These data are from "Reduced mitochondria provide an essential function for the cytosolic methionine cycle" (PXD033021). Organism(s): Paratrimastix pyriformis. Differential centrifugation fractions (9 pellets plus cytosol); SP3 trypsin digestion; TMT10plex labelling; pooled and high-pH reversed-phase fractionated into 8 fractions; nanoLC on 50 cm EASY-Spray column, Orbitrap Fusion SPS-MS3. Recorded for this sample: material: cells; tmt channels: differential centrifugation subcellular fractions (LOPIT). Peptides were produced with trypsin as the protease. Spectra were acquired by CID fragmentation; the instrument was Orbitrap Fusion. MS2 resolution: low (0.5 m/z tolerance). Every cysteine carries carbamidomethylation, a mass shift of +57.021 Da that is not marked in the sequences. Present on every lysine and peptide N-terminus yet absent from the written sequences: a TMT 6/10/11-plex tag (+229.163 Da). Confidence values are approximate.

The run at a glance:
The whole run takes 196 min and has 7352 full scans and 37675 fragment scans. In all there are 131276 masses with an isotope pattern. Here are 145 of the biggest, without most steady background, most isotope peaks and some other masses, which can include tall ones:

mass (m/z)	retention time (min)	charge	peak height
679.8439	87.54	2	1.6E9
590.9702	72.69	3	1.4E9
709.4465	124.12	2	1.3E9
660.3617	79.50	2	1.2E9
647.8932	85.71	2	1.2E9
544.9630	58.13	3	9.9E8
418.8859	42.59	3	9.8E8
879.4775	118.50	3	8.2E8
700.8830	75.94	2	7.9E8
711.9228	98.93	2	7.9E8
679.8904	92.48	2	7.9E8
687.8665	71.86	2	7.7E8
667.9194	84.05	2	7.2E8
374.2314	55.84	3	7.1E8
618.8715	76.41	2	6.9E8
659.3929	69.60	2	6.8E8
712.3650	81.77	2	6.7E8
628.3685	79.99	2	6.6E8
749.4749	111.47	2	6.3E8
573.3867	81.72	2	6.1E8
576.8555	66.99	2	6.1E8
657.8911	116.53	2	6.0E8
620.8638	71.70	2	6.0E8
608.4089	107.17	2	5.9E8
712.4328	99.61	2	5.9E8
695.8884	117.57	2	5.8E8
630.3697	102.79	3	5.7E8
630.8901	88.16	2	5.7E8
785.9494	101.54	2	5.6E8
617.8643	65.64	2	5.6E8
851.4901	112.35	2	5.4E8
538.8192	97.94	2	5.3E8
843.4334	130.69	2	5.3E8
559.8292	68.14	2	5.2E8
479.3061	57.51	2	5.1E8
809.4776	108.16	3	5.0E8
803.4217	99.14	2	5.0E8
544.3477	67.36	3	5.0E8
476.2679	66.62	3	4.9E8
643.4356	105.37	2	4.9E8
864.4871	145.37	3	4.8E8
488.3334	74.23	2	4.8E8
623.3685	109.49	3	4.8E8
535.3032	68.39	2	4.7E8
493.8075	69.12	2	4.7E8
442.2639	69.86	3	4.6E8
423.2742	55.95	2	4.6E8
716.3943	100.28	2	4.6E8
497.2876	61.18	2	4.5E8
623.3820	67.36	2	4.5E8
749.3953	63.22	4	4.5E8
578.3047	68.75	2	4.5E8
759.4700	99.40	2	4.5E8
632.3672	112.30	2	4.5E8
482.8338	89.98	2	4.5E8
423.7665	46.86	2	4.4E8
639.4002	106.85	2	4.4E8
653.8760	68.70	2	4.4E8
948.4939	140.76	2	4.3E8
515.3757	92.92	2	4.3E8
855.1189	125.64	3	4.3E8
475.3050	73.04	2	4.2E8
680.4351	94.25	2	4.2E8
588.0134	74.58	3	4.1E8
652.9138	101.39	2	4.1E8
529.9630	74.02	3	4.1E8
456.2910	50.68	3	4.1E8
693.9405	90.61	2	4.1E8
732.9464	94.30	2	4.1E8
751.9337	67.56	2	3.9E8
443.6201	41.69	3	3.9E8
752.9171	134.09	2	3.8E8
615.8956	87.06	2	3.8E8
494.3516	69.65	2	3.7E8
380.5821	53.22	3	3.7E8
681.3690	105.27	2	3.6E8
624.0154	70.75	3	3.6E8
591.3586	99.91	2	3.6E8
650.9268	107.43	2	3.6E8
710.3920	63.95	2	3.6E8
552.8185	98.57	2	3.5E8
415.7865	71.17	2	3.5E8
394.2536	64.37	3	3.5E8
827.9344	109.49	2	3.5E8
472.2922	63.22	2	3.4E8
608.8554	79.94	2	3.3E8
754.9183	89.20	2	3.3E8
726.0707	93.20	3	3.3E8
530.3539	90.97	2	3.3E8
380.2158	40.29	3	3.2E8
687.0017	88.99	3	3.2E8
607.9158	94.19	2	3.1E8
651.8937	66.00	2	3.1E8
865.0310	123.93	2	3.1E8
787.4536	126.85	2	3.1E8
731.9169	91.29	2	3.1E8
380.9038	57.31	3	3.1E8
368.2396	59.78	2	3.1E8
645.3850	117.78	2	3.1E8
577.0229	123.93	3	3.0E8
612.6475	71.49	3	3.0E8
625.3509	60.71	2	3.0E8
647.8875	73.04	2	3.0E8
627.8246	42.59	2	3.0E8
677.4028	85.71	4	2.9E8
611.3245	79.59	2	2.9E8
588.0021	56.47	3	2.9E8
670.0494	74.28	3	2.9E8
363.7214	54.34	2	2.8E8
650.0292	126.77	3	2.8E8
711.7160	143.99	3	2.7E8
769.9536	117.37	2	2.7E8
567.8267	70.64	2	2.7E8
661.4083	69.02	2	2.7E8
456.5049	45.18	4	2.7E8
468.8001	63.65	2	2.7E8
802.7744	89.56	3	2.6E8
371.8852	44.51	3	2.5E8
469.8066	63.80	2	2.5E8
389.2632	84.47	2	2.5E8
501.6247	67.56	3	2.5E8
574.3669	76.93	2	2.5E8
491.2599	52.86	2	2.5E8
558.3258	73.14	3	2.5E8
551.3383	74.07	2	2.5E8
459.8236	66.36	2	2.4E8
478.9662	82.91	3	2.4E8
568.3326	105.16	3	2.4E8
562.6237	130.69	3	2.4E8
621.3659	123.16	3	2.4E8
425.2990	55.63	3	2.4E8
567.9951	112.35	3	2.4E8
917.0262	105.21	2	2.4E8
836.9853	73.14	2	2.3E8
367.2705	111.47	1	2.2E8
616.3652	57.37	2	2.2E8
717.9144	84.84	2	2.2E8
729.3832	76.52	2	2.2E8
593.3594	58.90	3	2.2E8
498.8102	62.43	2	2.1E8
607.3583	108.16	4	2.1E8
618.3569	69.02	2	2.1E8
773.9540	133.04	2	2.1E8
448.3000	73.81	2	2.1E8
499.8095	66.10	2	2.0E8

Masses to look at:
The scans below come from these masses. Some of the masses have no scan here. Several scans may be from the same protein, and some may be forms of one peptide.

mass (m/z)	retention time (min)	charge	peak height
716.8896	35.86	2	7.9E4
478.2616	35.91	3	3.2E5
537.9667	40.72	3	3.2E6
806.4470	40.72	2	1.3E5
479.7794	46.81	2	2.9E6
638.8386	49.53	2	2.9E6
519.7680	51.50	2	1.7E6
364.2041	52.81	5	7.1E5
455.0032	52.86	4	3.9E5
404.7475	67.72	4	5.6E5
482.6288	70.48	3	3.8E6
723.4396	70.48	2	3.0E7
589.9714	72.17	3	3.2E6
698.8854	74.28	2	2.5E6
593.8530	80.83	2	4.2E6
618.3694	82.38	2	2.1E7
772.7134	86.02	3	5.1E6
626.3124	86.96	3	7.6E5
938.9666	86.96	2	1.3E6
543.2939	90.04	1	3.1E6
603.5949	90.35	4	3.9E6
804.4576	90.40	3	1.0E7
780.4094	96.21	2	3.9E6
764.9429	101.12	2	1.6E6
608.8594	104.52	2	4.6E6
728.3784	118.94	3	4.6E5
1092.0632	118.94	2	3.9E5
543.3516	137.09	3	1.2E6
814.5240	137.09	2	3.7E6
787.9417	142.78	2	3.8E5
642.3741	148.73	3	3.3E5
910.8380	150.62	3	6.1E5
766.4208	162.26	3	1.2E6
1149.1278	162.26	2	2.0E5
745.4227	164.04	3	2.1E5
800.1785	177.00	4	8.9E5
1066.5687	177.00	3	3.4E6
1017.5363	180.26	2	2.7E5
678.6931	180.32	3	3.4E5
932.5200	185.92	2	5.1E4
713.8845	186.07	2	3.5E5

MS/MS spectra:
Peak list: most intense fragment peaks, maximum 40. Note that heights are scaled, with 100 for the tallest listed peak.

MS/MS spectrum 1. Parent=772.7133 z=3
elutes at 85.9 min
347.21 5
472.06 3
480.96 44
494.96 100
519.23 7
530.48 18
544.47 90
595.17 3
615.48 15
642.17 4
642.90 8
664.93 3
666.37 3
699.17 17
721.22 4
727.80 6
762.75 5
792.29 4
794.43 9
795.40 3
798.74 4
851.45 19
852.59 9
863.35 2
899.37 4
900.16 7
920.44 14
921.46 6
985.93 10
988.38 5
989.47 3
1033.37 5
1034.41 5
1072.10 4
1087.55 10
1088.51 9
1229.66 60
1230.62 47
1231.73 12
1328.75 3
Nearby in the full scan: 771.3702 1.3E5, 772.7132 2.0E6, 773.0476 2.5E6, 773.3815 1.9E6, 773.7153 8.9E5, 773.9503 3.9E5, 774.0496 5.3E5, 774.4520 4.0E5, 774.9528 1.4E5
Fragment matches: y_3 +GDR (347.21), y_5 +GD (519.23), y_7 +SD (721.22), y_8 +A (792.29), y_9 +A (863.35), y_10 +G (920.44), y_11 +L (1033.37), y_13 +PV (1229.66), y_13(2+) (615.48), y_14 +V (1328.75), y_14(2+) (664.93), b_4 (666.37), b_5 +Q (794.43), b_6 +G (851.45), b_7 +H (988.38), b_7(2+) (494.96), b_8 +V (1087.55), b_8(2+) (544.47), b_11(2+) +PVL (699.17), b_14(2+) +GAA (798.74), b_16(2+) +SD (899.37), b_18(2+) +GD (985.93), b_5+i (795.40), b_6+i (852.59), y_10+i (921.46), b_7+i (989.47), y_13+i (1230.62)
Best candidate: MYAAQGHVPVLGAASDGDGDR, 99%
Protein: phosphoglucomutase (alpha-D-glucose-1,6-bisphosphate-dependent) (PAPYR_7324, A0ABQ8UIK5)

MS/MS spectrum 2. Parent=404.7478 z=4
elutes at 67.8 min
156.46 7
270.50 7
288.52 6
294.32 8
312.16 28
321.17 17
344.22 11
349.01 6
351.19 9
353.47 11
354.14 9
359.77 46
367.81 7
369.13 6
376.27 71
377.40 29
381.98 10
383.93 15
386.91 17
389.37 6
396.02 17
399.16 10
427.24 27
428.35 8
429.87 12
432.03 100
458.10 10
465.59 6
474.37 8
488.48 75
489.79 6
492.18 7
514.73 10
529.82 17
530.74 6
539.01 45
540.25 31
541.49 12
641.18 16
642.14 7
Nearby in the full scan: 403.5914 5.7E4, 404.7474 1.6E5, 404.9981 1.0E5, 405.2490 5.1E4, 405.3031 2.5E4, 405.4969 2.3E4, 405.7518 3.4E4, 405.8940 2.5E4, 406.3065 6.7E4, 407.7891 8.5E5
Fragment matches: y_2 +HR (312.16), y_3 +D (427.24), y_4(2+) +I (270.50), y_5 +T (641.18), y_5(2+) (321.17), y_8(3+) +FQI (344.22), b_2(2+) +KF (367.81), b_3(2+) +Q (432.03), b_4(2+) +I (488.48), b_5(2+) +T (539.01), b_5-H2O(2+) (529.82), y_3+i (428.35), y_5+i (642.14)
Best candidate: KFQITIDHR, 99%
Protein: 60S ribosomal protein L13 (PAPYR_9281, A0ABQ8UEC2)

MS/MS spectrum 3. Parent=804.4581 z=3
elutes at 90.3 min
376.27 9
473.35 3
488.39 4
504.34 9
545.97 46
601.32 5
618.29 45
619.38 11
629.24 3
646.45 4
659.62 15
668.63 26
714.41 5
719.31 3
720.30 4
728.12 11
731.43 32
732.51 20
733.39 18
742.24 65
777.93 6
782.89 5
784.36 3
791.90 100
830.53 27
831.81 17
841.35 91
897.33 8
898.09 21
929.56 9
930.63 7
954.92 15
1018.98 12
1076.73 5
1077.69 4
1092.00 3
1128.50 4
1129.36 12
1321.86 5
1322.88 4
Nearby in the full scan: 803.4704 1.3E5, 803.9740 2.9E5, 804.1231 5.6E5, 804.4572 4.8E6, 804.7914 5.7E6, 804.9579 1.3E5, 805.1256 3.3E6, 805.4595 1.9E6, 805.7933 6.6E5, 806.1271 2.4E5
Fragment matches: y_1 +K (376.27), y_2 +Q (504.34), y_3 +N (618.29), y_4 +I (731.43), y_5 +V (830.53), y_6 +V (929.56), y_7 +F (1076.73), y_10 +GST (1321.86), b_4(2+) (488.39), b_5(2+) +D (545.97), b_8(2+) +GST (668.63), b_9(2+) +F (742.24), b_10(2+) +V (791.90), b_11(2+) +V (841.35), b_12(2+) +I (897.33), b_13(2+) +N (954.92), b_14(2+) +Q (1018.98), y_3-NH3 (601.32), y_4-NH3 (714.41), b_8-H2O(2+) (659.62), y_3+i (619.38), y_4+i (732.51), y_7+i (1077.69), y_10+i (1322.88)
Best candidate: KVCEDGSTFVVINQK, 99%
Protein: T-complex protein 1 subunit zeta 2 (PAPYR_10494, A0ABQ8U8P9)

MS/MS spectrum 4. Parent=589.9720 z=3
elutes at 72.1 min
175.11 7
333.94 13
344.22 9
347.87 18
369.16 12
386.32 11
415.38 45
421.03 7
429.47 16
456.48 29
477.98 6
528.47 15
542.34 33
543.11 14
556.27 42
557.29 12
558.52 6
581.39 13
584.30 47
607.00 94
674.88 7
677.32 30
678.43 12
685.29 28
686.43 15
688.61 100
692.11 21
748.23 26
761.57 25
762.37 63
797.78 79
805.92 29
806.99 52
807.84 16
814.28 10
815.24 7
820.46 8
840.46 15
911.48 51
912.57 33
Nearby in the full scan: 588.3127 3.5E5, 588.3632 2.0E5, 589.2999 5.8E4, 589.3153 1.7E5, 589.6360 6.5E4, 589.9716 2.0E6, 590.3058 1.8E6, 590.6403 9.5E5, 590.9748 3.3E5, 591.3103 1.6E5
Fragment matches: y_1 +R (175.11), y_4 +YFA (556.27), y_5 +E (685.29), y_6 +E (814.28), y_7 +P (911.48), y_7(2+) (456.48), y_11(2+) (692.11), b_1 +R (386.32), b_4(2+) +PPN (347.87), b_5(2+) +Y (429.47), b_6(2+) +P (477.98), b_7(2+) +E (542.34), b_8(2+) +E (607.00), b_9(2+) +Y (688.61), b_10(2+) +F (762.37), b_11(2+) +A (797.78), b_4-NH3 (677.32), b_5-NH3 (840.46), precursor-H2O(3+) (584.30), y_4+i (557.29), b_4-NH3+i (678.43), y_5+i (686.43), y_6+i (815.24), y_7+i (912.57)
Best candidate: RPPNYPEEYFAR, 99%
Protein: WASH complex subunit 5 (PAPYR_7328, A0ABQ8UDC0)

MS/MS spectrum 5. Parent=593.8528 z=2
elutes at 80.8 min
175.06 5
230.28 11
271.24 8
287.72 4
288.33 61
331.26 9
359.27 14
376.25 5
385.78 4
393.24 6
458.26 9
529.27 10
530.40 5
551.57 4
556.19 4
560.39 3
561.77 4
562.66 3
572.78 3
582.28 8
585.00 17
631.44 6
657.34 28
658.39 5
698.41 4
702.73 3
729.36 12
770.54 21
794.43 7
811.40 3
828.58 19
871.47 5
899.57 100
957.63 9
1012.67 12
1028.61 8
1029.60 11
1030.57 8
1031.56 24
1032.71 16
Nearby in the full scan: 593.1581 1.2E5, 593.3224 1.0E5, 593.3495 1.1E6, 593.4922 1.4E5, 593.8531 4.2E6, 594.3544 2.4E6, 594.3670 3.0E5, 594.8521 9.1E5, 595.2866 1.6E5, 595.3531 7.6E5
Fragment matches: y_1 +R (175.06), y_2 +L (288.33), y_6 (729.36), y_7 +V (828.58), b_1 +E (359.27), b_2 +V (458.26), b_3 +A (529.27), b_4 +Q (657.34), b_5 +L (770.54), b_6 +E (899.57), b_7 +L (1012.67), y_2-NH3 (271.24), y_7-NH3 (811.40), a_1 (331.26), a_6 (871.47), precursor-H2O(2+) (585.00)
Best candidate: EVAQLELR, 99%
Protein: WASH complex subunit 5 (PAPYR_7328, A0ABQ8UDC0)

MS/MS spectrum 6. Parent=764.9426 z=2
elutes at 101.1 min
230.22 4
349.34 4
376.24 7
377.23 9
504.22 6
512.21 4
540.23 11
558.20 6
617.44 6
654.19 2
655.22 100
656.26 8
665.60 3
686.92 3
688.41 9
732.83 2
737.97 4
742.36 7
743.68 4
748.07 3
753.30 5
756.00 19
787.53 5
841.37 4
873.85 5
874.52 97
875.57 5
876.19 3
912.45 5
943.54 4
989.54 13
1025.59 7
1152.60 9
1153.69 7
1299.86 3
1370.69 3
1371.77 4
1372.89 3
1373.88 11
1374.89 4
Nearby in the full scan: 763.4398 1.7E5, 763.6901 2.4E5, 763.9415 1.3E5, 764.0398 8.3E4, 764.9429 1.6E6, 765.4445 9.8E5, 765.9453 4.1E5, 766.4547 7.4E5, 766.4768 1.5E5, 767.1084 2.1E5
Fragment matches: y_1 +K (376.24), y_2 +Q (504.22), y_3 +I (617.44), y_4 +A (688.41), y_5 +V (787.53), y_6 +S (874.52), y_7 +N(+0.98) (989.54), y_8 +Y (1152.60), b_1 +F (377.23), b_2 +Y (540.23), b_3 +N(+0.98) (655.22), b_4 +S (742.36), b_5 +V (841.37), b_6 +A (912.45), b_7 +I (1025.59), a_1 (349.34), a_2 (512.21), precursor-H2O(2+) (756.00), b_3+i (656.26), y_6+i (875.57)
Best candidate: FYN(+0.98)SVAIQK, 98%
Protein: phosphoglucomutase (alpha-D-glucose-1,6-bisphosphate-dependent) (PAPYR_7324, A0ABQ8UIK5)

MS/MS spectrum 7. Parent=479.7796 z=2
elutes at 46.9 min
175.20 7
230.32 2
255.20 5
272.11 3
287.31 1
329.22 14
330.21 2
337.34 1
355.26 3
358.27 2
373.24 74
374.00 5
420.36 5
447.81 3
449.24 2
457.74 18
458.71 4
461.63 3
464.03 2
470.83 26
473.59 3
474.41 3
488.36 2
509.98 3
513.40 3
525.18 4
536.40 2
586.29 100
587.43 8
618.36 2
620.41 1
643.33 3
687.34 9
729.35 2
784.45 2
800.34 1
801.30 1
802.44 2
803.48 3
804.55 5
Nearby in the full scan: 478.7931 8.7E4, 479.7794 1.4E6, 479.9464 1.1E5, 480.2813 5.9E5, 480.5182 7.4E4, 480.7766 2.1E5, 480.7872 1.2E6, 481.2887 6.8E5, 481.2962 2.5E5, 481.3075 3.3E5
Fragment matches: y_1 +R (175.20), y_2 +P (272.11), y_3 +T (373.24), b_4 (586.29), b_5 +T (687.34), y_3-H2O (355.26), precursor-H2O(2+) (470.83), b_4+i (587.43)
Best candidate: GALN(+0.98)TPR, 99%
Protein: 60S ribosomal protein L13 (PAPYR_9281, A0ABQ8UEC2)

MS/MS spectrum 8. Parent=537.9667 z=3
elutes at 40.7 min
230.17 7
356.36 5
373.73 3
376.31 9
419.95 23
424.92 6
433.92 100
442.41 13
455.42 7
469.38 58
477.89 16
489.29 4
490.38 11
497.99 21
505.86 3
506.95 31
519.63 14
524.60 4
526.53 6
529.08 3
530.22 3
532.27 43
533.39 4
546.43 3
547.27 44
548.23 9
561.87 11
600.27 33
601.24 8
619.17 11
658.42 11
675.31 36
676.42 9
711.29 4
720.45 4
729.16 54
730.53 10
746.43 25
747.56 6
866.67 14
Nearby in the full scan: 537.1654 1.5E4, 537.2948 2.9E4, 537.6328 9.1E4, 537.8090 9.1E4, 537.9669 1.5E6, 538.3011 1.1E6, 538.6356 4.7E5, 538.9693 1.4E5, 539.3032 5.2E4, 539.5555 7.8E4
Fragment matches: y_1 +K (376.31), y_2 +N (490.38), y_3 +G (547.27), y_4 +Q (675.31), y_5 +A (746.43), y_5(2+) (373.73), y_6(2+) +H (442.41), y_7(2+) +E (506.95), b_3 +LQE (600.27), b_4 +E (729.16), b_5(2+) +H (433.92), b_6(2+) +A (469.38), b_8(2+) +QG (561.87), b_9(2+) +N (619.17), y_3-NH3 (530.22), y_4-NH3 (658.42), b_4-H2O (711.29), b_5-H2O(2+) (424.92), precursor-H2O(3+) (532.27), y_3+i (548.23), b_3+i (601.24), y_4+i (676.42), y_5+i (747.56)
Best candidate: LQEEHAQGNK, 99%
Protein: T-complex protein 1 subunit zeta 2 (PAPYR_10494, A0ABQ8U8P9)

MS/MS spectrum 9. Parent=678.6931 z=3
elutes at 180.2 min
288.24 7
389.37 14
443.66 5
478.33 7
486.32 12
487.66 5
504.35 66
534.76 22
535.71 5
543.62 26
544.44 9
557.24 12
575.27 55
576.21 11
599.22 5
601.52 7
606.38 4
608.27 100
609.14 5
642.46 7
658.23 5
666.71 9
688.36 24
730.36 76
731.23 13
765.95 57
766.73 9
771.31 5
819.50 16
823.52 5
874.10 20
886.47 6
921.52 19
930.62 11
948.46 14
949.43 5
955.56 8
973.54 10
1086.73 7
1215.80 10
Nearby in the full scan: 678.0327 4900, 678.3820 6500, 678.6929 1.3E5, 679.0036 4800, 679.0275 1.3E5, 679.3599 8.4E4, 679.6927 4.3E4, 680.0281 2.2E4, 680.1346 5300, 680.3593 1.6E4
Fragment matches: y_2 +LR (288.24), y_3 +T (389.37), y_4 +D (504.35), y_5 +A (575.27), y_6 +L (688.36), y_7 +M (819.50), y_8 +E (948.46), b_4 (642.46), b_5 +E (771.31), b_6 +D (886.47), b_7 +S (973.54), b_8 +L (1086.73), b_9 +E (1215.80), b_9(2+) (608.27), b_11(2+) +ML (730.36), b_12(2+) +A (765.95), b_13(2+) +D (823.52), b_14(2+) +T (874.10), b_15(2+) +L (930.62), y_4-H2O (486.32), y_5-H2O (557.24), b_7-H2O (955.56), b_8-H2O(2+) (534.76), b_15-H2O(2+) (921.52), b_3 or b_8(2+) (543.62), y_5+i (576.21), y_8+i (949.43)
Best candidate: LAEVEDSLEMLADTLR, 99%
Protein: Protein HGH1 homolog (PAPYR_6532, A0ABQ8UF01)

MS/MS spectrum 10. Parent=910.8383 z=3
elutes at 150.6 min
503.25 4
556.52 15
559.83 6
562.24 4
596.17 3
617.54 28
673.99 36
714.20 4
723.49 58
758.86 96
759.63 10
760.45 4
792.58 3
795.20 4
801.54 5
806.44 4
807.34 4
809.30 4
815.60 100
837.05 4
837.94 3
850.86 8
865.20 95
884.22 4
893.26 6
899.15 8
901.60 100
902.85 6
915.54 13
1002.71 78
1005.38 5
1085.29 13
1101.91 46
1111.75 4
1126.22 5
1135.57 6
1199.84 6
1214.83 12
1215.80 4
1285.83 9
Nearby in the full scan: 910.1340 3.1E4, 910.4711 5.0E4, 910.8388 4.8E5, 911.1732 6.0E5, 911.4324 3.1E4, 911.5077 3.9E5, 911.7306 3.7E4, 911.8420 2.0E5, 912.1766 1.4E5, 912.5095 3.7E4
Fragment matches: y_5 (562.24), y_8 +PEI (901.60), y_9 +T (1002.71), y_10 +V (1101.91), y_11 +L (1214.83), y_12 +A (1285.83), b_9(2+) (617.54), b_10(2+) +L (673.99), b_11(2+) +V (723.49), b_12(2+) +A (758.86), b_13(2+) +L (815.60), b_14(2+) +V (865.20), b_15(2+) +T (915.54), b_18(2+) +PEI (1085.29), b_20(2+) +TQ (1199.84)
Best candidate: DHNPLAQIDLVALVTPEITQSAR, 99%
Protein: Glycosyl transferase family 8 protein (PAPYR_6592, A0ABQ8UEV5)

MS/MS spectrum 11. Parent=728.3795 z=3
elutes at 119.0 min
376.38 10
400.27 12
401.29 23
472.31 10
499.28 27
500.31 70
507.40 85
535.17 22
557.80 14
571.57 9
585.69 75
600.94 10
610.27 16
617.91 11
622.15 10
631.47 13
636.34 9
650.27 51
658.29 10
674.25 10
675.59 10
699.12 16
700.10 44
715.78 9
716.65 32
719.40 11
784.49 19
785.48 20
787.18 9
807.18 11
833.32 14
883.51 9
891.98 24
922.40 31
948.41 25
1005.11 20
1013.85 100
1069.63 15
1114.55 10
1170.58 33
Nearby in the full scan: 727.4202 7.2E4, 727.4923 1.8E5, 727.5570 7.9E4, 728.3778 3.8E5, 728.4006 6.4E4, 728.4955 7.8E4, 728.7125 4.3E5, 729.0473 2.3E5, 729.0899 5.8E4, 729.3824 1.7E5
Fragment matches: y_3 +LLR (401.29), y_4 +V (500.31), y_6 +SA (658.29), y_9(2+) +PEE (507.40), y_10 +T (1114.55), y_10(2+) (557.80), y_11(2+) +F (631.47), b_2 +QN (472.31), b_6 (922.40), b_7 +F (1069.63), b_8 +T (1170.58), b_8(2+) (585.69), b_10(2+) +PE (699.12), b_12(2+) +ES (807.18), b_14(2+) +AV (891.98), b_15(2+) +L (948.41), b_16(2+) +L (1005.11), b_4-NH3 (719.40)
Best candidate: QNTYADFTPEESAVLLR, 99%
Protein: Condensation domain-containing protein (PAPYR_10476, A0ABQ8U7P5)

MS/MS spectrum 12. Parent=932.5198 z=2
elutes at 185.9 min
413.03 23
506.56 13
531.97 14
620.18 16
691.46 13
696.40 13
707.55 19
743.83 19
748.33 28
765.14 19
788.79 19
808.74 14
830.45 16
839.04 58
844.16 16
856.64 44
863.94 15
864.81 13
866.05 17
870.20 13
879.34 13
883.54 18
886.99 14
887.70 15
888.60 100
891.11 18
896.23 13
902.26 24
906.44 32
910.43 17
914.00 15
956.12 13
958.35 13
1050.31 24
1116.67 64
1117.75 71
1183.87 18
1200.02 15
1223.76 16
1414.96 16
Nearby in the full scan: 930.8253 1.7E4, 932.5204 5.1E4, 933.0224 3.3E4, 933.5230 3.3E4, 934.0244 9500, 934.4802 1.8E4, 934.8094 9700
Fragment matches: y_7 (748.33), y_9 +PL (958.35), b_6 (906.44), b_8 +PL (1116.67), b_6-H2O (888.60)
Best candidate: IYIATDPLPSLDFVA, 55%; something unlisted, 45%
Protein: WASH complex subunit 5 (PAPYR_7328, A0ABQ8UDC0), if the peptide is right

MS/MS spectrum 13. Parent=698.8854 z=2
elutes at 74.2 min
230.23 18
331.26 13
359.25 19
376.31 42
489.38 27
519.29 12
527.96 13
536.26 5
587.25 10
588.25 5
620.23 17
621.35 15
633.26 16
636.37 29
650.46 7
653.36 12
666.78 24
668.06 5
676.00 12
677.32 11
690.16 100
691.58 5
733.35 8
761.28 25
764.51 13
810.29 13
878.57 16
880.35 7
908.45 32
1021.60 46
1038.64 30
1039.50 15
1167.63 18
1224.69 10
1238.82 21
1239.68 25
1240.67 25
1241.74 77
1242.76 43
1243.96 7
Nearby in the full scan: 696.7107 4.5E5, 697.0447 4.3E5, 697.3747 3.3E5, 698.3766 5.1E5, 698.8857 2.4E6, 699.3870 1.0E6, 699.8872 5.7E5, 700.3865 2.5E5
Fragment matches: y_1 +K (376.31), y_2 +L (489.38), y_3 +F (636.37), y_4 +Q (764.51), y_5 +N (878.57), y_6 +C (1038.64), b_1 +E (359.25), b_2 +C (519.29), b_3 +N (633.26), b_4 +Q (761.28), b_5 +F (908.45), b_6 +L (1021.60), a_1 (331.26), a_4 (733.35), a_5 (880.35), precursor-H2O(2+) (690.16), y_6+i (1039.50)
Best candidate: ECNQFLK, 99%
Protein: WASH complex subunit 5 (PAPYR_7328, A0ABQ8UDC0)

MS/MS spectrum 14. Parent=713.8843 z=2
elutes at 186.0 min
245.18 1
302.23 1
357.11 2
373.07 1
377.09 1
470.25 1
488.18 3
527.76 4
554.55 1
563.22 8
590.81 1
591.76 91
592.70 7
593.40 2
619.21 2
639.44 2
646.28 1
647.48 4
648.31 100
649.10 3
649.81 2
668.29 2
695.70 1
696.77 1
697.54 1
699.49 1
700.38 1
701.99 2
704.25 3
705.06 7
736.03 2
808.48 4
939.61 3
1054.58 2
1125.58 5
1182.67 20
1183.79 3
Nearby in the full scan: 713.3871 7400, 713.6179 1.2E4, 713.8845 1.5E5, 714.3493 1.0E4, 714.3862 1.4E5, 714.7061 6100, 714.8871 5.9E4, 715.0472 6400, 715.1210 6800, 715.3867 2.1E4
Fragment matches: y_2 +LL (245.18), y_3 +G (302.23), y_5 +DA (488.18), y_6 +M (619.21), b_5 (808.48), b_6 +M (939.61), b_7 +D (1054.58), b_8 +A (1125.58), b_9 +G (1182.67), b_3-H2O (563.22), precursor-H2O(2+) (705.06), b_9+i (1183.79)
Best candidate: FFGNLMDAGLL, 99%
Protein: phosphoglucomutase (alpha-D-glucose-1,6-bisphosphate-dependent) (PAPYR_7324, A0ABQ8UIK5)

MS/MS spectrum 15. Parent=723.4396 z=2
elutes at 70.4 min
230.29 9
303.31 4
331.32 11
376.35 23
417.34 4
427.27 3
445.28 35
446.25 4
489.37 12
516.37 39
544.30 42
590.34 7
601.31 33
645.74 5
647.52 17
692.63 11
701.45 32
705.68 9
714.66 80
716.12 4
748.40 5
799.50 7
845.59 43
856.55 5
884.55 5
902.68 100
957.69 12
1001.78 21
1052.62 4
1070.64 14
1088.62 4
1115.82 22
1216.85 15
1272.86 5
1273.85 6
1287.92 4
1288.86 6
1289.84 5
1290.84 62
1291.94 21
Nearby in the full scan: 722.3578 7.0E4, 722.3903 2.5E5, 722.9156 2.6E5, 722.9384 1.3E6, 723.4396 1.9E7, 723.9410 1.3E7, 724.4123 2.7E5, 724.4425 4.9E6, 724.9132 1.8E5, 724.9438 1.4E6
Fragment matches: y_1 +K (376.35), y_2 +L (489.37), y_3 +T (590.34), y_4 +G (647.52), y_5 +T (748.40), y_6 +P (845.59), y_7 +G (902.68), y_8 +V (1001.78), y_9 +N (1115.82), b_1 +T (331.32), b_2 +N (445.28), b_3 +V (544.30), b_4 +G (601.31), b_6 +PT (799.50), b_7 +G (856.55), b_8 +T (957.69), b_9 +L (1070.64), y_7-H2O (884.55), b_2-H2O (427.27), b_9-H2O (1052.62), a_1 (303.31), a_2 (417.34), a_3 (516.37), precursor-H2O(2+) (714.66), b_2+i (446.25)
Best candidate: TNVGPTGTLK, 99%
Protein: T-complex protein 1 subunit zeta 2 (PAPYR_10494, A0ABQ8U8P9)

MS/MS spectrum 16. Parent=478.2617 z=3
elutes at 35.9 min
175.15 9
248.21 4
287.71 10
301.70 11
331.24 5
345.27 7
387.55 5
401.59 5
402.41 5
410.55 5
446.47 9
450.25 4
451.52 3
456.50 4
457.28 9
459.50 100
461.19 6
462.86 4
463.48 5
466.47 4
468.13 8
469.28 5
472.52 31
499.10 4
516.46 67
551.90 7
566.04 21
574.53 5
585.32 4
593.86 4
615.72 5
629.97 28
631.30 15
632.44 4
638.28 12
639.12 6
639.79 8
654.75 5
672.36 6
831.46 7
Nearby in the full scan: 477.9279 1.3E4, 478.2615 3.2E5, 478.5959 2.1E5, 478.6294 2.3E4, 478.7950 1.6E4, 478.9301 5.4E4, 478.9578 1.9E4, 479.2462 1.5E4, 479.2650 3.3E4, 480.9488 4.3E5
Fragment matches: y_1 +R (175.15), y_5 (631.30), y_7 +SL (831.46), b_3(2+) +RSE (301.70), b_4(2+) +S (345.27), b_6(2+) +LD (459.50), b_8(2+) +NV (566.04), b_9(2+) +Q (629.97), b_3-NH3 (585.32), b_4-NH3 (672.36), b_7(2+) or y_4 (516.46), precursor-H2O(3+) (472.52), y_5+i (632.44)
Best candidate: RSESLDNVQR, 99%
Protein: 60S ribosomal protein L13 (PAPYR_9281, A0ABQ8UEC2)

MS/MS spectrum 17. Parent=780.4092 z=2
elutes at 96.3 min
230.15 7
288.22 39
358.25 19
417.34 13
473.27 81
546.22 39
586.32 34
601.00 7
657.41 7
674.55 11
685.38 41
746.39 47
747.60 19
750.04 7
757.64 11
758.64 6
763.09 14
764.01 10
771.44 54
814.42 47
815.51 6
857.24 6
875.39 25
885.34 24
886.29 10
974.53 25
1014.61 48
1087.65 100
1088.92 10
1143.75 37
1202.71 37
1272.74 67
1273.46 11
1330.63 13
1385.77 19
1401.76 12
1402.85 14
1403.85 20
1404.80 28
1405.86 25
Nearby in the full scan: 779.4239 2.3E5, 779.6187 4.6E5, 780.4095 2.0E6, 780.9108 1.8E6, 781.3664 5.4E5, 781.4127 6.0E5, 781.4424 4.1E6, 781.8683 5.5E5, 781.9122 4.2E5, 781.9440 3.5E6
Fragment matches: y_2 +LR (288.22), y_3 +E (417.34), y_4 +E (546.22), y_6 +AE (746.39), y_7 +E (875.39), y_8 +V (974.53), y_9 +L (1087.65), y_10 +D (1202.71), b_1 +Q (358.25), b_2 +D (473.27), b_3 +L (586.32), b_4 +V (685.38), b_5 +E (814.42), b_6 +A (885.34), b_7 +E (1014.61), b_8 +E (1143.75), b_9 +E (1272.74), b_10 +L (1385.77), y_7-H2O (857.24), precursor-H2O(2+) (771.44), b_5+i (815.51), b_6+i (886.29)
Best candidate: QDLVEAEEELR, 99%
Protein: WASH complex subunit 5 (PAPYR_7328, A0ABQ8UDC0)

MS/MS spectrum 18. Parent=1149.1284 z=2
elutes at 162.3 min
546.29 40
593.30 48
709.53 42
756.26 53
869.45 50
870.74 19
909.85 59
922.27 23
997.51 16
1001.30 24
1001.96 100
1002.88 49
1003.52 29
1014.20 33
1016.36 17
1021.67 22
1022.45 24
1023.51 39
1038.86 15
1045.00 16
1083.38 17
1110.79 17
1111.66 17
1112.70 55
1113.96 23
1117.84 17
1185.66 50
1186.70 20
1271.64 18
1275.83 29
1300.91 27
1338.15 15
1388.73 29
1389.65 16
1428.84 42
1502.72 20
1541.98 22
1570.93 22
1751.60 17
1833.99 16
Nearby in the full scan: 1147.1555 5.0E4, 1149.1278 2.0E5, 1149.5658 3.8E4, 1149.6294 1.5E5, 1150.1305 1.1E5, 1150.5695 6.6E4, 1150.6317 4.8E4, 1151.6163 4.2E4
Fragment matches: y_3 +GLK (546.29), y_4 +Y (709.53), y_6 +SL (909.85), y_7 +I (1022.45), y_8 +Y (1185.66), y_9 +D (1300.91), y_10 +Q (1428.84), y_11 +I (1541.98), y_13 +EY (1833.99), b_3 +SFE (593.30), b_4 +Y (756.26), b_5 +I (869.45), b_6 +Q (997.51), b_7 +D (1112.70), b_8 +Y (1275.83), b_9 +I (1388.73), b_11-H2O (1570.93), y_8+i (1186.70), b_9+i (1389.65)
Best candidate: SFEYIQDYISLYGLK, 99%
Protein: WASH complex subunit 5 (PAPYR_7328, A0ABQ8UDC0)

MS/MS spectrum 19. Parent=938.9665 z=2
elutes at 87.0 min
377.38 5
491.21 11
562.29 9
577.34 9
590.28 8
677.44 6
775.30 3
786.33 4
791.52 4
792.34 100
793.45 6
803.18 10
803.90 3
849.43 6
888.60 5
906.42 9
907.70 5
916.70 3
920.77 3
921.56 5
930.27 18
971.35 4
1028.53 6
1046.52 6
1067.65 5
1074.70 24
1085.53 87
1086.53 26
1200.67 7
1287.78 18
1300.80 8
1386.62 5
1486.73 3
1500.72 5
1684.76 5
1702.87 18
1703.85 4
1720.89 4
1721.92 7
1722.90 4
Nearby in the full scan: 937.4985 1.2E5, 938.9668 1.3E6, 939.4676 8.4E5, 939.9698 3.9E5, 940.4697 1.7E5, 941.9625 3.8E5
Fragment matches: y_5 (577.34), y_7 +PE (803.18), y_9 +PA (971.35), y_10 +G (1028.53), y_11 +G (1085.53), y_12 +N(+0.98) (1200.67), y_13 +S (1287.78), y_14 +V (1386.62), y_15 +N (1500.72), b_1 +F (377.38), b_2 +N (491.21), b_3 +V (590.28), b_4 +S (677.44), b_5 +N(+0.98) (792.34), b_6 +G (849.43), b_7 +G (906.42), b_9 +PA (1074.70), b_11 +PE (1300.80), b_13 +SV (1486.73), b_15 +TD (1702.87), y_7-NH3 (786.33), y_11-H2O (1067.65), b_5-NH3 (775.30), b_7-H2O (888.60), b_15-H2O (1684.76), a_3 (562.29), a_9 (1046.52), precursor-H2O(2+) (930.27), b_5+i (793.45), y_11+i (1086.53), b_15+i (1703.85)
Best candidate: FNVSN(+0.98)GGPAPESVTDR, 99%
Protein: phosphoglucomutase (alpha-D-glucose-1,6-bisphosphate-dependent) (PAPYR_7324, A0ABQ8UIK5)

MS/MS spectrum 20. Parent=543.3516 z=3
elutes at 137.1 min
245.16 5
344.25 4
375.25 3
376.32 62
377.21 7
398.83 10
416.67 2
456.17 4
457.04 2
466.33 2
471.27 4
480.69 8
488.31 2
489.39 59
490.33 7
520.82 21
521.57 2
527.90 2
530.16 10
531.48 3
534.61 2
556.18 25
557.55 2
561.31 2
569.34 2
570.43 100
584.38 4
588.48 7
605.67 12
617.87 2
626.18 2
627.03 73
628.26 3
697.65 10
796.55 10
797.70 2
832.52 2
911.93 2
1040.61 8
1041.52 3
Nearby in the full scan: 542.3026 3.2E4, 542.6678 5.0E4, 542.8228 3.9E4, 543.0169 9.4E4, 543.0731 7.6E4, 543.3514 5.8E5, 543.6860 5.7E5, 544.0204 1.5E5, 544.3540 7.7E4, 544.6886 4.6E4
Fragment matches: y_1 +K (376.32), y_2 +L (489.39), y_2(2+) (245.16), y_3 +V (588.48), y_5 +DE (832.52), y_5(2+) (416.67), y_6(2+) +V (466.33), b_3 +QLL (584.38), b_4 +L (697.65), b_5 +V (796.55), b_5(2+) (398.83), b_7 +DE (1040.61), b_7(2+) (520.82), b_9(2+) +VL (627.03), b_8-H2O(2+) (561.31), b_9-H2O(2+) (617.87), b_8(2+) or y_3-H2O (570.43), y_1+i (377.21), y_2+i (490.33), b_5+i (797.70), b_7+i (1041.52)
Best candidate: QLLLVDEVLK, 99%
Protein: T-complex protein 1 subunit zeta 2 (PAPYR_10494, A0ABQ8U8P9)

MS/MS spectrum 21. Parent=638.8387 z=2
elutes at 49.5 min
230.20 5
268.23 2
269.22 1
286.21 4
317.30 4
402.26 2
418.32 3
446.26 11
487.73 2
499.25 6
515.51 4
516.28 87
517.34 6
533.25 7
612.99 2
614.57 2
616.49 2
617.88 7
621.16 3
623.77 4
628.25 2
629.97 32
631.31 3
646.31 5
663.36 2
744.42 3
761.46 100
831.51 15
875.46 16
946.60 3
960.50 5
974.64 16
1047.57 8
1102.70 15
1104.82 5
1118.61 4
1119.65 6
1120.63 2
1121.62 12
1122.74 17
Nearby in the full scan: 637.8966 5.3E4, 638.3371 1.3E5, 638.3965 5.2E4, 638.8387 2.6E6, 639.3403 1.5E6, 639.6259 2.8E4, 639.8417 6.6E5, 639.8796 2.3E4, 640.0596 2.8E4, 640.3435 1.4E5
Fragment matches: y_3 +VQR (402.26), y_4 +N (516.28), y_5 +D (631.31), y_6 +L (744.42), y_7 +S (831.51), y_8 +E (960.50), b_1 +S (317.30), b_2 +E (446.26), b_3 +S (533.25), b_4 +L (646.31), b_5 +D (761.46), b_6 +N (875.46), b_7 +V (974.64), b_8 +Q (1102.70), y_2-NH3 (286.21), y_4-NH3 (499.25), a_2 (418.32), a_7 (946.60), precursor-H2O(2+) (629.97), y_4+i (517.34)
Best candidate: SESLDNVQR, 99%
Protein: 60S ribosomal protein L13 (PAPYR_9281, A0ABQ8UEC2)

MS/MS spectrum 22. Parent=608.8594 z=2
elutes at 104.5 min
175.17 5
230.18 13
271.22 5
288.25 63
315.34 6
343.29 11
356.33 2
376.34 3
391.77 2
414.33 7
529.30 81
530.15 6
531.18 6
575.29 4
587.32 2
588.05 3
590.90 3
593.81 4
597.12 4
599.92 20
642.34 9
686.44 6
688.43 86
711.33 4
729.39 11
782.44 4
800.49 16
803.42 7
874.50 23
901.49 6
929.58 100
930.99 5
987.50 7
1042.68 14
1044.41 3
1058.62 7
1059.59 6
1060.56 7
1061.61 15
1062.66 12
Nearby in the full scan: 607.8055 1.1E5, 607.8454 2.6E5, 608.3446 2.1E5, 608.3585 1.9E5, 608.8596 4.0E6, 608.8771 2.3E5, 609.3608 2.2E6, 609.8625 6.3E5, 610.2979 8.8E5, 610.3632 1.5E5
Fragment matches: y_1 +R (175.17), y_2 +L (288.25), y_5 +SAE (575.29), y_6 +L (688.43), y_7 +D (803.42), y_8 +A (874.50), b_1 +L (343.29), b_2 +A (414.33), b_3 +D (529.30), b_4 +L (642.34), b_5 +S (729.39), b_6 +A (800.49), b_7 +E (929.58), b_8 +L (1042.68), y_2-NH3 (271.22), b_6-H2O (782.44), a_1 (315.34), a_7 (901.49), precursor-H2O(2+) (599.92), b_3+i (530.15)
Best candidate: LADLSAELR, 99%
Protein: WASH complex subunit 5 (PAPYR_7328, A0ABQ8UDC0)

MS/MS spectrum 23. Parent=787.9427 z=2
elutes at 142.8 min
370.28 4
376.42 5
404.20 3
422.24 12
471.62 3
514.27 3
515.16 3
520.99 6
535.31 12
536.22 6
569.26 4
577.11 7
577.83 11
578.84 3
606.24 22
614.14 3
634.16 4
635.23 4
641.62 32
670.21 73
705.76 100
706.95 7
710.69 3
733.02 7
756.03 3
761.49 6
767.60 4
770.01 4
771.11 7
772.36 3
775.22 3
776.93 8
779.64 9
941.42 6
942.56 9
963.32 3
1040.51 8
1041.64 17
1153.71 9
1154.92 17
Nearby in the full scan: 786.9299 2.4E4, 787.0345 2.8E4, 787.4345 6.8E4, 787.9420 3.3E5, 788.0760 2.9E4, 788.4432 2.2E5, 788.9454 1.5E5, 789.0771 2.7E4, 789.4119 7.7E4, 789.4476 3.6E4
Fragment matches: y_5 (422.24), y_6 +L (535.31), y_7 +V (634.16), b_3 +NAV (514.27), b_8 (941.42), b_9 +V (1040.51), b_10 +L (1153.71), y_5-H2O (404.20)
Best candidate: NAVVDGGVVLGAGAF, 90%
Protein: T-complex protein 1 subunit zeta 2 (PAPYR_10494, A0ABQ8U8P9)

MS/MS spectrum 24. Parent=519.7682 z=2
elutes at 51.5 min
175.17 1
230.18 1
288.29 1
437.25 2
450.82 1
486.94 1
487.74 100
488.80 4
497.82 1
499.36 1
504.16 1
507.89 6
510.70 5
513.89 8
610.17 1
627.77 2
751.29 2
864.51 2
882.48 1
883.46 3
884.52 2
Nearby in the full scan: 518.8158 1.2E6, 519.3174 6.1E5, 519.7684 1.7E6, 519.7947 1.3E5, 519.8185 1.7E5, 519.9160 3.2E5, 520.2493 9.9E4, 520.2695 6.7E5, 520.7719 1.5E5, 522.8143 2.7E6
Fragment matches: y_1 +R (175.17), y_2 +L (288.29), b_5 (751.29), b_6 +L (864.51), precursor-H2O(2+) (510.70)
Best candidate: EGM(+15.99)MGLR, 55%; EGMM(+15.99)GLR, 35%
Protein: T-complex protein 1 subunit zeta 2 (PAPYR_10494, A0ABQ8U8P9)

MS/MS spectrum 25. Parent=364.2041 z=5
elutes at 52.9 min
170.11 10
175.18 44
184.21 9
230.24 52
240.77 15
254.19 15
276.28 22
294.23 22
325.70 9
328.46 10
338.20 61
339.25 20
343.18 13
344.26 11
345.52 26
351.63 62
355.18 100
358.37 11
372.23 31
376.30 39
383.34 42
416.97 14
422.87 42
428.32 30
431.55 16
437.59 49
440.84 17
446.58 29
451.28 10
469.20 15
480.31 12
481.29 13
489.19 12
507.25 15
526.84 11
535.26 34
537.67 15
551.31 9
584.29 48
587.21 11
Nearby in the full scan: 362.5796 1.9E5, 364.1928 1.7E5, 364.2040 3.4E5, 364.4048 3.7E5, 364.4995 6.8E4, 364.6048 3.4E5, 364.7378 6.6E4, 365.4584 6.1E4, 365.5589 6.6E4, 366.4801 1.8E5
Fragment matches: y_1 +K (376.30), y_2 +M (507.25), y_7(2+) (526.84), y_7(3+) (351.63), y_8(2+) +D (584.29), b_1(2+) +H (184.21), b_2 +L (480.31), b_2(2+) (240.77), b_3 +A (551.31), b_3(2+) (276.28), b_4(2+) +V (325.70), b_5(2+) +D (383.34), b_7(2+) +GD (469.20)
Best candidate: HLAVDGDHVHMK, 99%
Protein: Cell growth-regulating nucleolar protein (PAPYR_3892, A0ABQ8UN06)

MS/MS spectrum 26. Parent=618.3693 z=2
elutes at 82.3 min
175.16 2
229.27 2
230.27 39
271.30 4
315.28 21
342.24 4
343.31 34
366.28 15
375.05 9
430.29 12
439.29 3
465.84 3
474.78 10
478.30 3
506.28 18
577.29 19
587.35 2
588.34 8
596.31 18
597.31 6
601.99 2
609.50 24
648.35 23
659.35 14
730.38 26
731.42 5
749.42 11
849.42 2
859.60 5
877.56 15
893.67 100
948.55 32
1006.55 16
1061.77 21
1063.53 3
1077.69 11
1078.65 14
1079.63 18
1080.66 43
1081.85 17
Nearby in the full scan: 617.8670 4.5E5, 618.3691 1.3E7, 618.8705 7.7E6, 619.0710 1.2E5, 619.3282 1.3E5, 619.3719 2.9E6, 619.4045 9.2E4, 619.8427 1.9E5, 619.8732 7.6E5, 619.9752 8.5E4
Fragment matches: y_1 +R (175.16), y_5 (588.34), y_6 +A (659.35), y_7 +A (730.38), y_8 +Y (893.67), b_1 +I (343.31), b_2 +Y (506.28), b_3 +A (577.29), b_4 +A (648.35), b_5 +T (749.42), b_6 +Q (877.56), b_7 +A (948.55), y_2-NH3 (271.30), y_3-NH3 (342.24), b_6-H2O (859.60), a_1 (315.28), a_2 (478.30), a_6 (849.42), precursor-H2O(2+) (609.50)
Best candidate: IYAATQALR, 99%
Protein: phosphoglucomutase (alpha-D-glucose-1,6-bisphosphate-dependent) (PAPYR_7324, A0ABQ8UIK5)

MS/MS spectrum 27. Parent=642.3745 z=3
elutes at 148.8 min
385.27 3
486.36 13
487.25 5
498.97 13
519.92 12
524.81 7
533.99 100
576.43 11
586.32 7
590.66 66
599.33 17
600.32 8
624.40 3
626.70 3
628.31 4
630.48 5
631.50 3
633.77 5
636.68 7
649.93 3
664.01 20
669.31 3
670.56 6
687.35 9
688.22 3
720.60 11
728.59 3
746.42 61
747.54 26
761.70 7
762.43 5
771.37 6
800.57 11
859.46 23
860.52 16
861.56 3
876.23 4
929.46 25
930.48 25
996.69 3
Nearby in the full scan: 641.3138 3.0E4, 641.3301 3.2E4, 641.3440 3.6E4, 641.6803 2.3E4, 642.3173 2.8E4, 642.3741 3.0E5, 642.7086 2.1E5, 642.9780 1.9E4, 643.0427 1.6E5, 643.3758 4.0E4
Fragment matches: y_3 +PLR (385.27), y_4 +T (486.36), y_5 +L (599.33), y_6 +F (746.42), y_7 +L (859.46), y_8 +H (996.69), y_8(2+) (498.97), y_11(2+) +TLE (670.56), b_3 +NLE (586.32), b_4 +T (687.35), b_5 +L (800.57), b_6 +E (929.46), b_7(2+) +H (533.99), b_8(2+) +L (590.66), b_9(2+) +F (664.01), b_10(2+) +L (720.60), b_4-H2O (669.31), b_7-H2O(2+) (524.81), y_4+i (487.25), y_5+i (600.32), b_4+i (688.22), y_6+i (747.54), y_7+i (860.52)
Best candidate: NLETLEHLFLTPLR, 99%
Protein: Guanine exchange factor for Rac 30 (PAPYR_4420, A0ABQ8UKC1)

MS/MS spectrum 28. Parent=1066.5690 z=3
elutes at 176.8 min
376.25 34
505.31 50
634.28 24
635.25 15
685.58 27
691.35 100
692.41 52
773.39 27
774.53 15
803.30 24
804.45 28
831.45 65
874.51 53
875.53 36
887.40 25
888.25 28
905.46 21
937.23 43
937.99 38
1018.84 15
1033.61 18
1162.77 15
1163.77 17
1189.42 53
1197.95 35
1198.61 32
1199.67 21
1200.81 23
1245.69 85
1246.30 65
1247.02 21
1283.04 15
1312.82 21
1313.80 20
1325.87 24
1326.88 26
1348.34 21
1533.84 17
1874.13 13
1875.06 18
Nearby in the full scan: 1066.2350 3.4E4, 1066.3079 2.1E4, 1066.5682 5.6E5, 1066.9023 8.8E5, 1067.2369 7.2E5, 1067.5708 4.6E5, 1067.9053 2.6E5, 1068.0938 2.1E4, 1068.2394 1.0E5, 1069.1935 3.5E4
Fragment matches: y_1 +K (376.25), y_2 +E (505.31), y_3 +E (634.28), y_4 +G (691.35), y_5 +L (804.45), y_6 +T (905.46), y_7 +Q (1033.61), y_19(2+) (1162.77), b_5 (773.39), b_6 +T (874.51), b_10 (1312.82), b_11(2+) +G (685.58), b_16(2+) (937.23), b_17(2+) +Y (1018.84), b_20(2+) +EQT (1197.95), b_22(2+) +LG (1283.04), b_15(2+) or y_6-H2O (887.40), y_4+i (692.41), b_5+i (774.53), b_6+i (875.53), b_10+i (1313.80)
Best candidate: SVDELTPEVLGYAGLVYEQTLGEEK, 99%
Protein: T-complex protein 1 subunit zeta 2 (PAPYR_10494, A0ABQ8U8P9)

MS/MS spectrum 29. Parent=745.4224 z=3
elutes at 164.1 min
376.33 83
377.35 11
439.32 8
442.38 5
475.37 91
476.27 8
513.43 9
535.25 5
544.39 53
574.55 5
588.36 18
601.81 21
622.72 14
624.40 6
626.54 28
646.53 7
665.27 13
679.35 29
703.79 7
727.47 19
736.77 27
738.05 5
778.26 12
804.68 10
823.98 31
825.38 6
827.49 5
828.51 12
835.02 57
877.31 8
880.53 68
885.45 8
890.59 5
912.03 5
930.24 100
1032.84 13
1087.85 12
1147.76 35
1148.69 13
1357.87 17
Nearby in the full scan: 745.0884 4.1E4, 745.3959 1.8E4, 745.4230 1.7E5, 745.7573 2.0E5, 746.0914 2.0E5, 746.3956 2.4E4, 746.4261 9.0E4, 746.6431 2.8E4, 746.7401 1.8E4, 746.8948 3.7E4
Fragment matches: y_1 +K (376.33), y_2 +V (475.37), y_3 +L (588.36), y_5 +EC (877.31), y_5(2+) (439.32), y_7 +PI (1087.85), y_7(2+) (544.39), y_8(2+) +D (601.81), y_10(2+) +GF (703.79), b_2 +VL (442.38), b_3 +A (513.43), b_4 +I (626.54), b_6 +N(+0.98)S (828.51), b_7 +G (885.45), b_8 +F (1032.84), b_9 +D (1147.76), b_9(2+) (574.55), b_10(2+) +P (622.72), b_11 +I (1357.87), b_11(2+) (679.35), b_13(2+) +EC (823.98), b_14(2+) +L (880.53), b_15(2+) +V (930.24), y_1+i (377.35), y_2+i (476.27), b_9+i (1148.69)
Best candidate: VLAIN(+0.98)SGFDPIECLVK, 95%
Protein: T-complex protein 1 subunit zeta 2 (PAPYR_10494, A0ABQ8U8P9)

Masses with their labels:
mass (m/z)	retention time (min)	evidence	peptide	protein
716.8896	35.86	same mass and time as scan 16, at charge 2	RSESLDNVQR	60S ribosomal protein L13 (A0ABQ8UEC2)
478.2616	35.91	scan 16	RSESLDNVQR	60S ribosomal protein L13 (A0ABQ8UEC2)
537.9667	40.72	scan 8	LQEEHAQGNK	T-complex protein 1 subunit zeta 2 (A0ABQ8U8P9)
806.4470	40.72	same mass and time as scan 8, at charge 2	LQEEHAQGNK	T-complex protein 1 subunit zeta 2 (A0ABQ8U8P9)
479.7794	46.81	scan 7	GALN(+0.98)TPR	60S ribosomal protein L13 (A0ABQ8UEC2)
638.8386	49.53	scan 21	SESLDNVQR	60S ribosomal protein L13 (A0ABQ8UEC2)
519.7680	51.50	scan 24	EGM(+15.99)MGLR (site uncertain)	T-complex protein 1 subunit zeta 2 (A0ABQ8U8P9)
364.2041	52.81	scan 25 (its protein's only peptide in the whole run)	HLAVDGDHVHMK	Cell growth-regulating nucleolar protein (A0ABQ8UN06) (rests on one peptide)
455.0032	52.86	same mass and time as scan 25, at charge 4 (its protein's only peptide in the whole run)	HLAVDGDHVHMK	Cell growth-regulating nucleolar protein (A0ABQ8UN06) (rests on one peptide)
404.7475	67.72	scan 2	KFQITIDHR	60S ribosomal protein L13 (A0ABQ8UEC2)
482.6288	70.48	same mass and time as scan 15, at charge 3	TNVGPTGTLK	T-complex protein 1 subunit zeta 2 (A0ABQ8U8P9)
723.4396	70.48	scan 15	TNVGPTGTLK	T-complex protein 1 subunit zeta 2 (A0ABQ8U8P9)
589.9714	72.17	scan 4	RPPNYPEEYFAR	WASH complex subunit 5 (A0ABQ8UDC0)
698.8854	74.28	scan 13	ECNQFLK	WASH complex subunit 5 (A0ABQ8UDC0)
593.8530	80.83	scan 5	EVAQLELR	WASH complex subunit 5 (A0ABQ8UDC0)
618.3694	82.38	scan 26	IYAATQALR	phosphoglucomutase (alpha-D-glucose-1,6-bisphosphate-dependent) (A0ABQ8UIK5)
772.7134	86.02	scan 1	MYAAQGHVPVLGAASDGDGDR	phosphoglucomutase (alpha-D-glucose-1,6-bisphosphate-dependent) (A0ABQ8UIK5)
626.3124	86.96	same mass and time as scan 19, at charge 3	FNVSN(+0.98)GGPAPESVTDR	phosphoglucomutase (alpha-D-glucose-1,6-bisphosphate-dependent) (A0ABQ8UIK5)
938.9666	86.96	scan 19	FNVSN(+0.98)GGPAPESVTDR	phosphoglucomutase (alpha-D-glucose-1,6-bisphosphate-dependent) (A0ABQ8UIK5)
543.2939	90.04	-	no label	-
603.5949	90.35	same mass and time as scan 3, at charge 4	KVCEDGSTFVVINQK	T-complex protein 1 subunit zeta 2 (A0ABQ8U8P9)
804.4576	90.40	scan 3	KVCEDGSTFVVINQK	T-complex protein 1 subunit zeta 2 (A0ABQ8U8P9)
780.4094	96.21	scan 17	QDLVEAEEELR	WASH complex subunit 5 (A0ABQ8UDC0)
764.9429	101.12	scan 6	FYN(+0.98)SVAIQK	phosphoglucomutase (alpha-D-glucose-1,6-bisphosphate-dependent) (A0ABQ8UIK5)
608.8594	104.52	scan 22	LADLSAELR	WASH complex subunit 5 (A0ABQ8UDC0)
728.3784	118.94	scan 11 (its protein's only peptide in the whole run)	QNTYADFTPEESAVLLR	Condensation domain-containing protein (A0ABQ8U7P5) (rests on one peptide)
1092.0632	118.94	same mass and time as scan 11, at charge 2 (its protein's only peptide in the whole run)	QNTYADFTPEESAVLLR	Condensation domain-containing protein (A0ABQ8U7P5) (rests on one peptide)
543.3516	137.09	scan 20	QLLLVDEVLK	T-complex protein 1 subunit zeta 2 (A0ABQ8U8P9)
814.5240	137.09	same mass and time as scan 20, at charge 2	QLLLVDEVLK	T-complex protein 1 subunit zeta 2 (A0ABQ8U8P9)
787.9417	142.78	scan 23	NAVVDGGVVLGAGAF	T-complex protein 1 subunit zeta 2 (A0ABQ8U8P9)
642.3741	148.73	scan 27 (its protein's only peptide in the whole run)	NLETLEHLFLTPLR	Guanine exchange factor for Rac 30 (A0ABQ8UKC1) (rests on one peptide)
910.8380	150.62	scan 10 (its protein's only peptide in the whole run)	DHNPLAQIDLVALVTPEITQSAR	Glycosyl transferase family 8 protein (A0ABQ8UEV5) (rests on one peptide)
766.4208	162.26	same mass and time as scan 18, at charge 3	SFEYIQDYISLYGLK	WASH complex subunit 5 (A0ABQ8UDC0)
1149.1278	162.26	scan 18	SFEYIQDYISLYGLK	WASH complex subunit 5 (A0ABQ8UDC0)
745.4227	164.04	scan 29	VLAIN(+0.98)SGFDPIECLVK	T-complex protein 1 subunit zeta 2 (A0ABQ8U8P9)
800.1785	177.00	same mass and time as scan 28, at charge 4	SVDELTPEVLGYAGLVYEQTLGEEK	T-complex protein 1 subunit zeta 2 (A0ABQ8U8P9)
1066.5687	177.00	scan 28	SVDELTPEVLGYAGLVYEQTLGEEK	T-complex protein 1 subunit zeta 2 (A0ABQ8U8P9)
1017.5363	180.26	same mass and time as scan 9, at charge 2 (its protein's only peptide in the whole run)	LAEVEDSLEMLADTLR	Protein HGH1 homolog (A0ABQ8UF01) (rests on one peptide)
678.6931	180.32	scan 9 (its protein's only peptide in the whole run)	LAEVEDSLEMLADTLR	Protein HGH1 homolog (A0ABQ8UF01) (rests on one peptide)
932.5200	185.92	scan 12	IYIATDPLPSLDFVA (uncertain)	WASH complex subunit 5 (A0ABQ8UDC0), if the peptide is right
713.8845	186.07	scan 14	FFGNLMDAGLL	phosphoglucomutase (alpha-D-glucose-1,6-bisphosphate-dependent) (A0ABQ8UIK5)

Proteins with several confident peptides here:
- Scans 1, 6, 14, 19 and 26: 5 peptides of phosphoglucomutase (alpha-D-glucose-1,6-bisphosphate-dependent) (PAPYR_7324, A0ABQ8UIK5). These scans cover residues 63-71, 129-153, 268-288 and 356-366 of its 563 residues.
- Scans 2, 7, 16 and 21: 4 peptides of 60S ribosomal protein L13 (PAPYR_9281, A0ABQ8UEC2). These scans cover residues 92-100, 102-111 and 133-139 of its 150 residues.
- Scans 3, 8, 15, 20, 23, 24, 28 and 29: 8 peptides of T-complex protein 1 subunit zeta 2 (PAPYR_10494, A0ABQ8U8P9). These scans cover residues 23-32, 268-282, 295-301, 322-346, 387-401, 437-462 and 500-509 of its 520 residues.
- Scans 4, 5, 13, 17, 18 and 22: 6 peptides of WASH complex subunit 5 (PAPYR_7328, A0ABQ8UDC0). These scans cover residues 74-84, 201-212, 332-340, 651-658, 741-755 and 772-778 of its 1213 residues. Scan 12 may belong here too.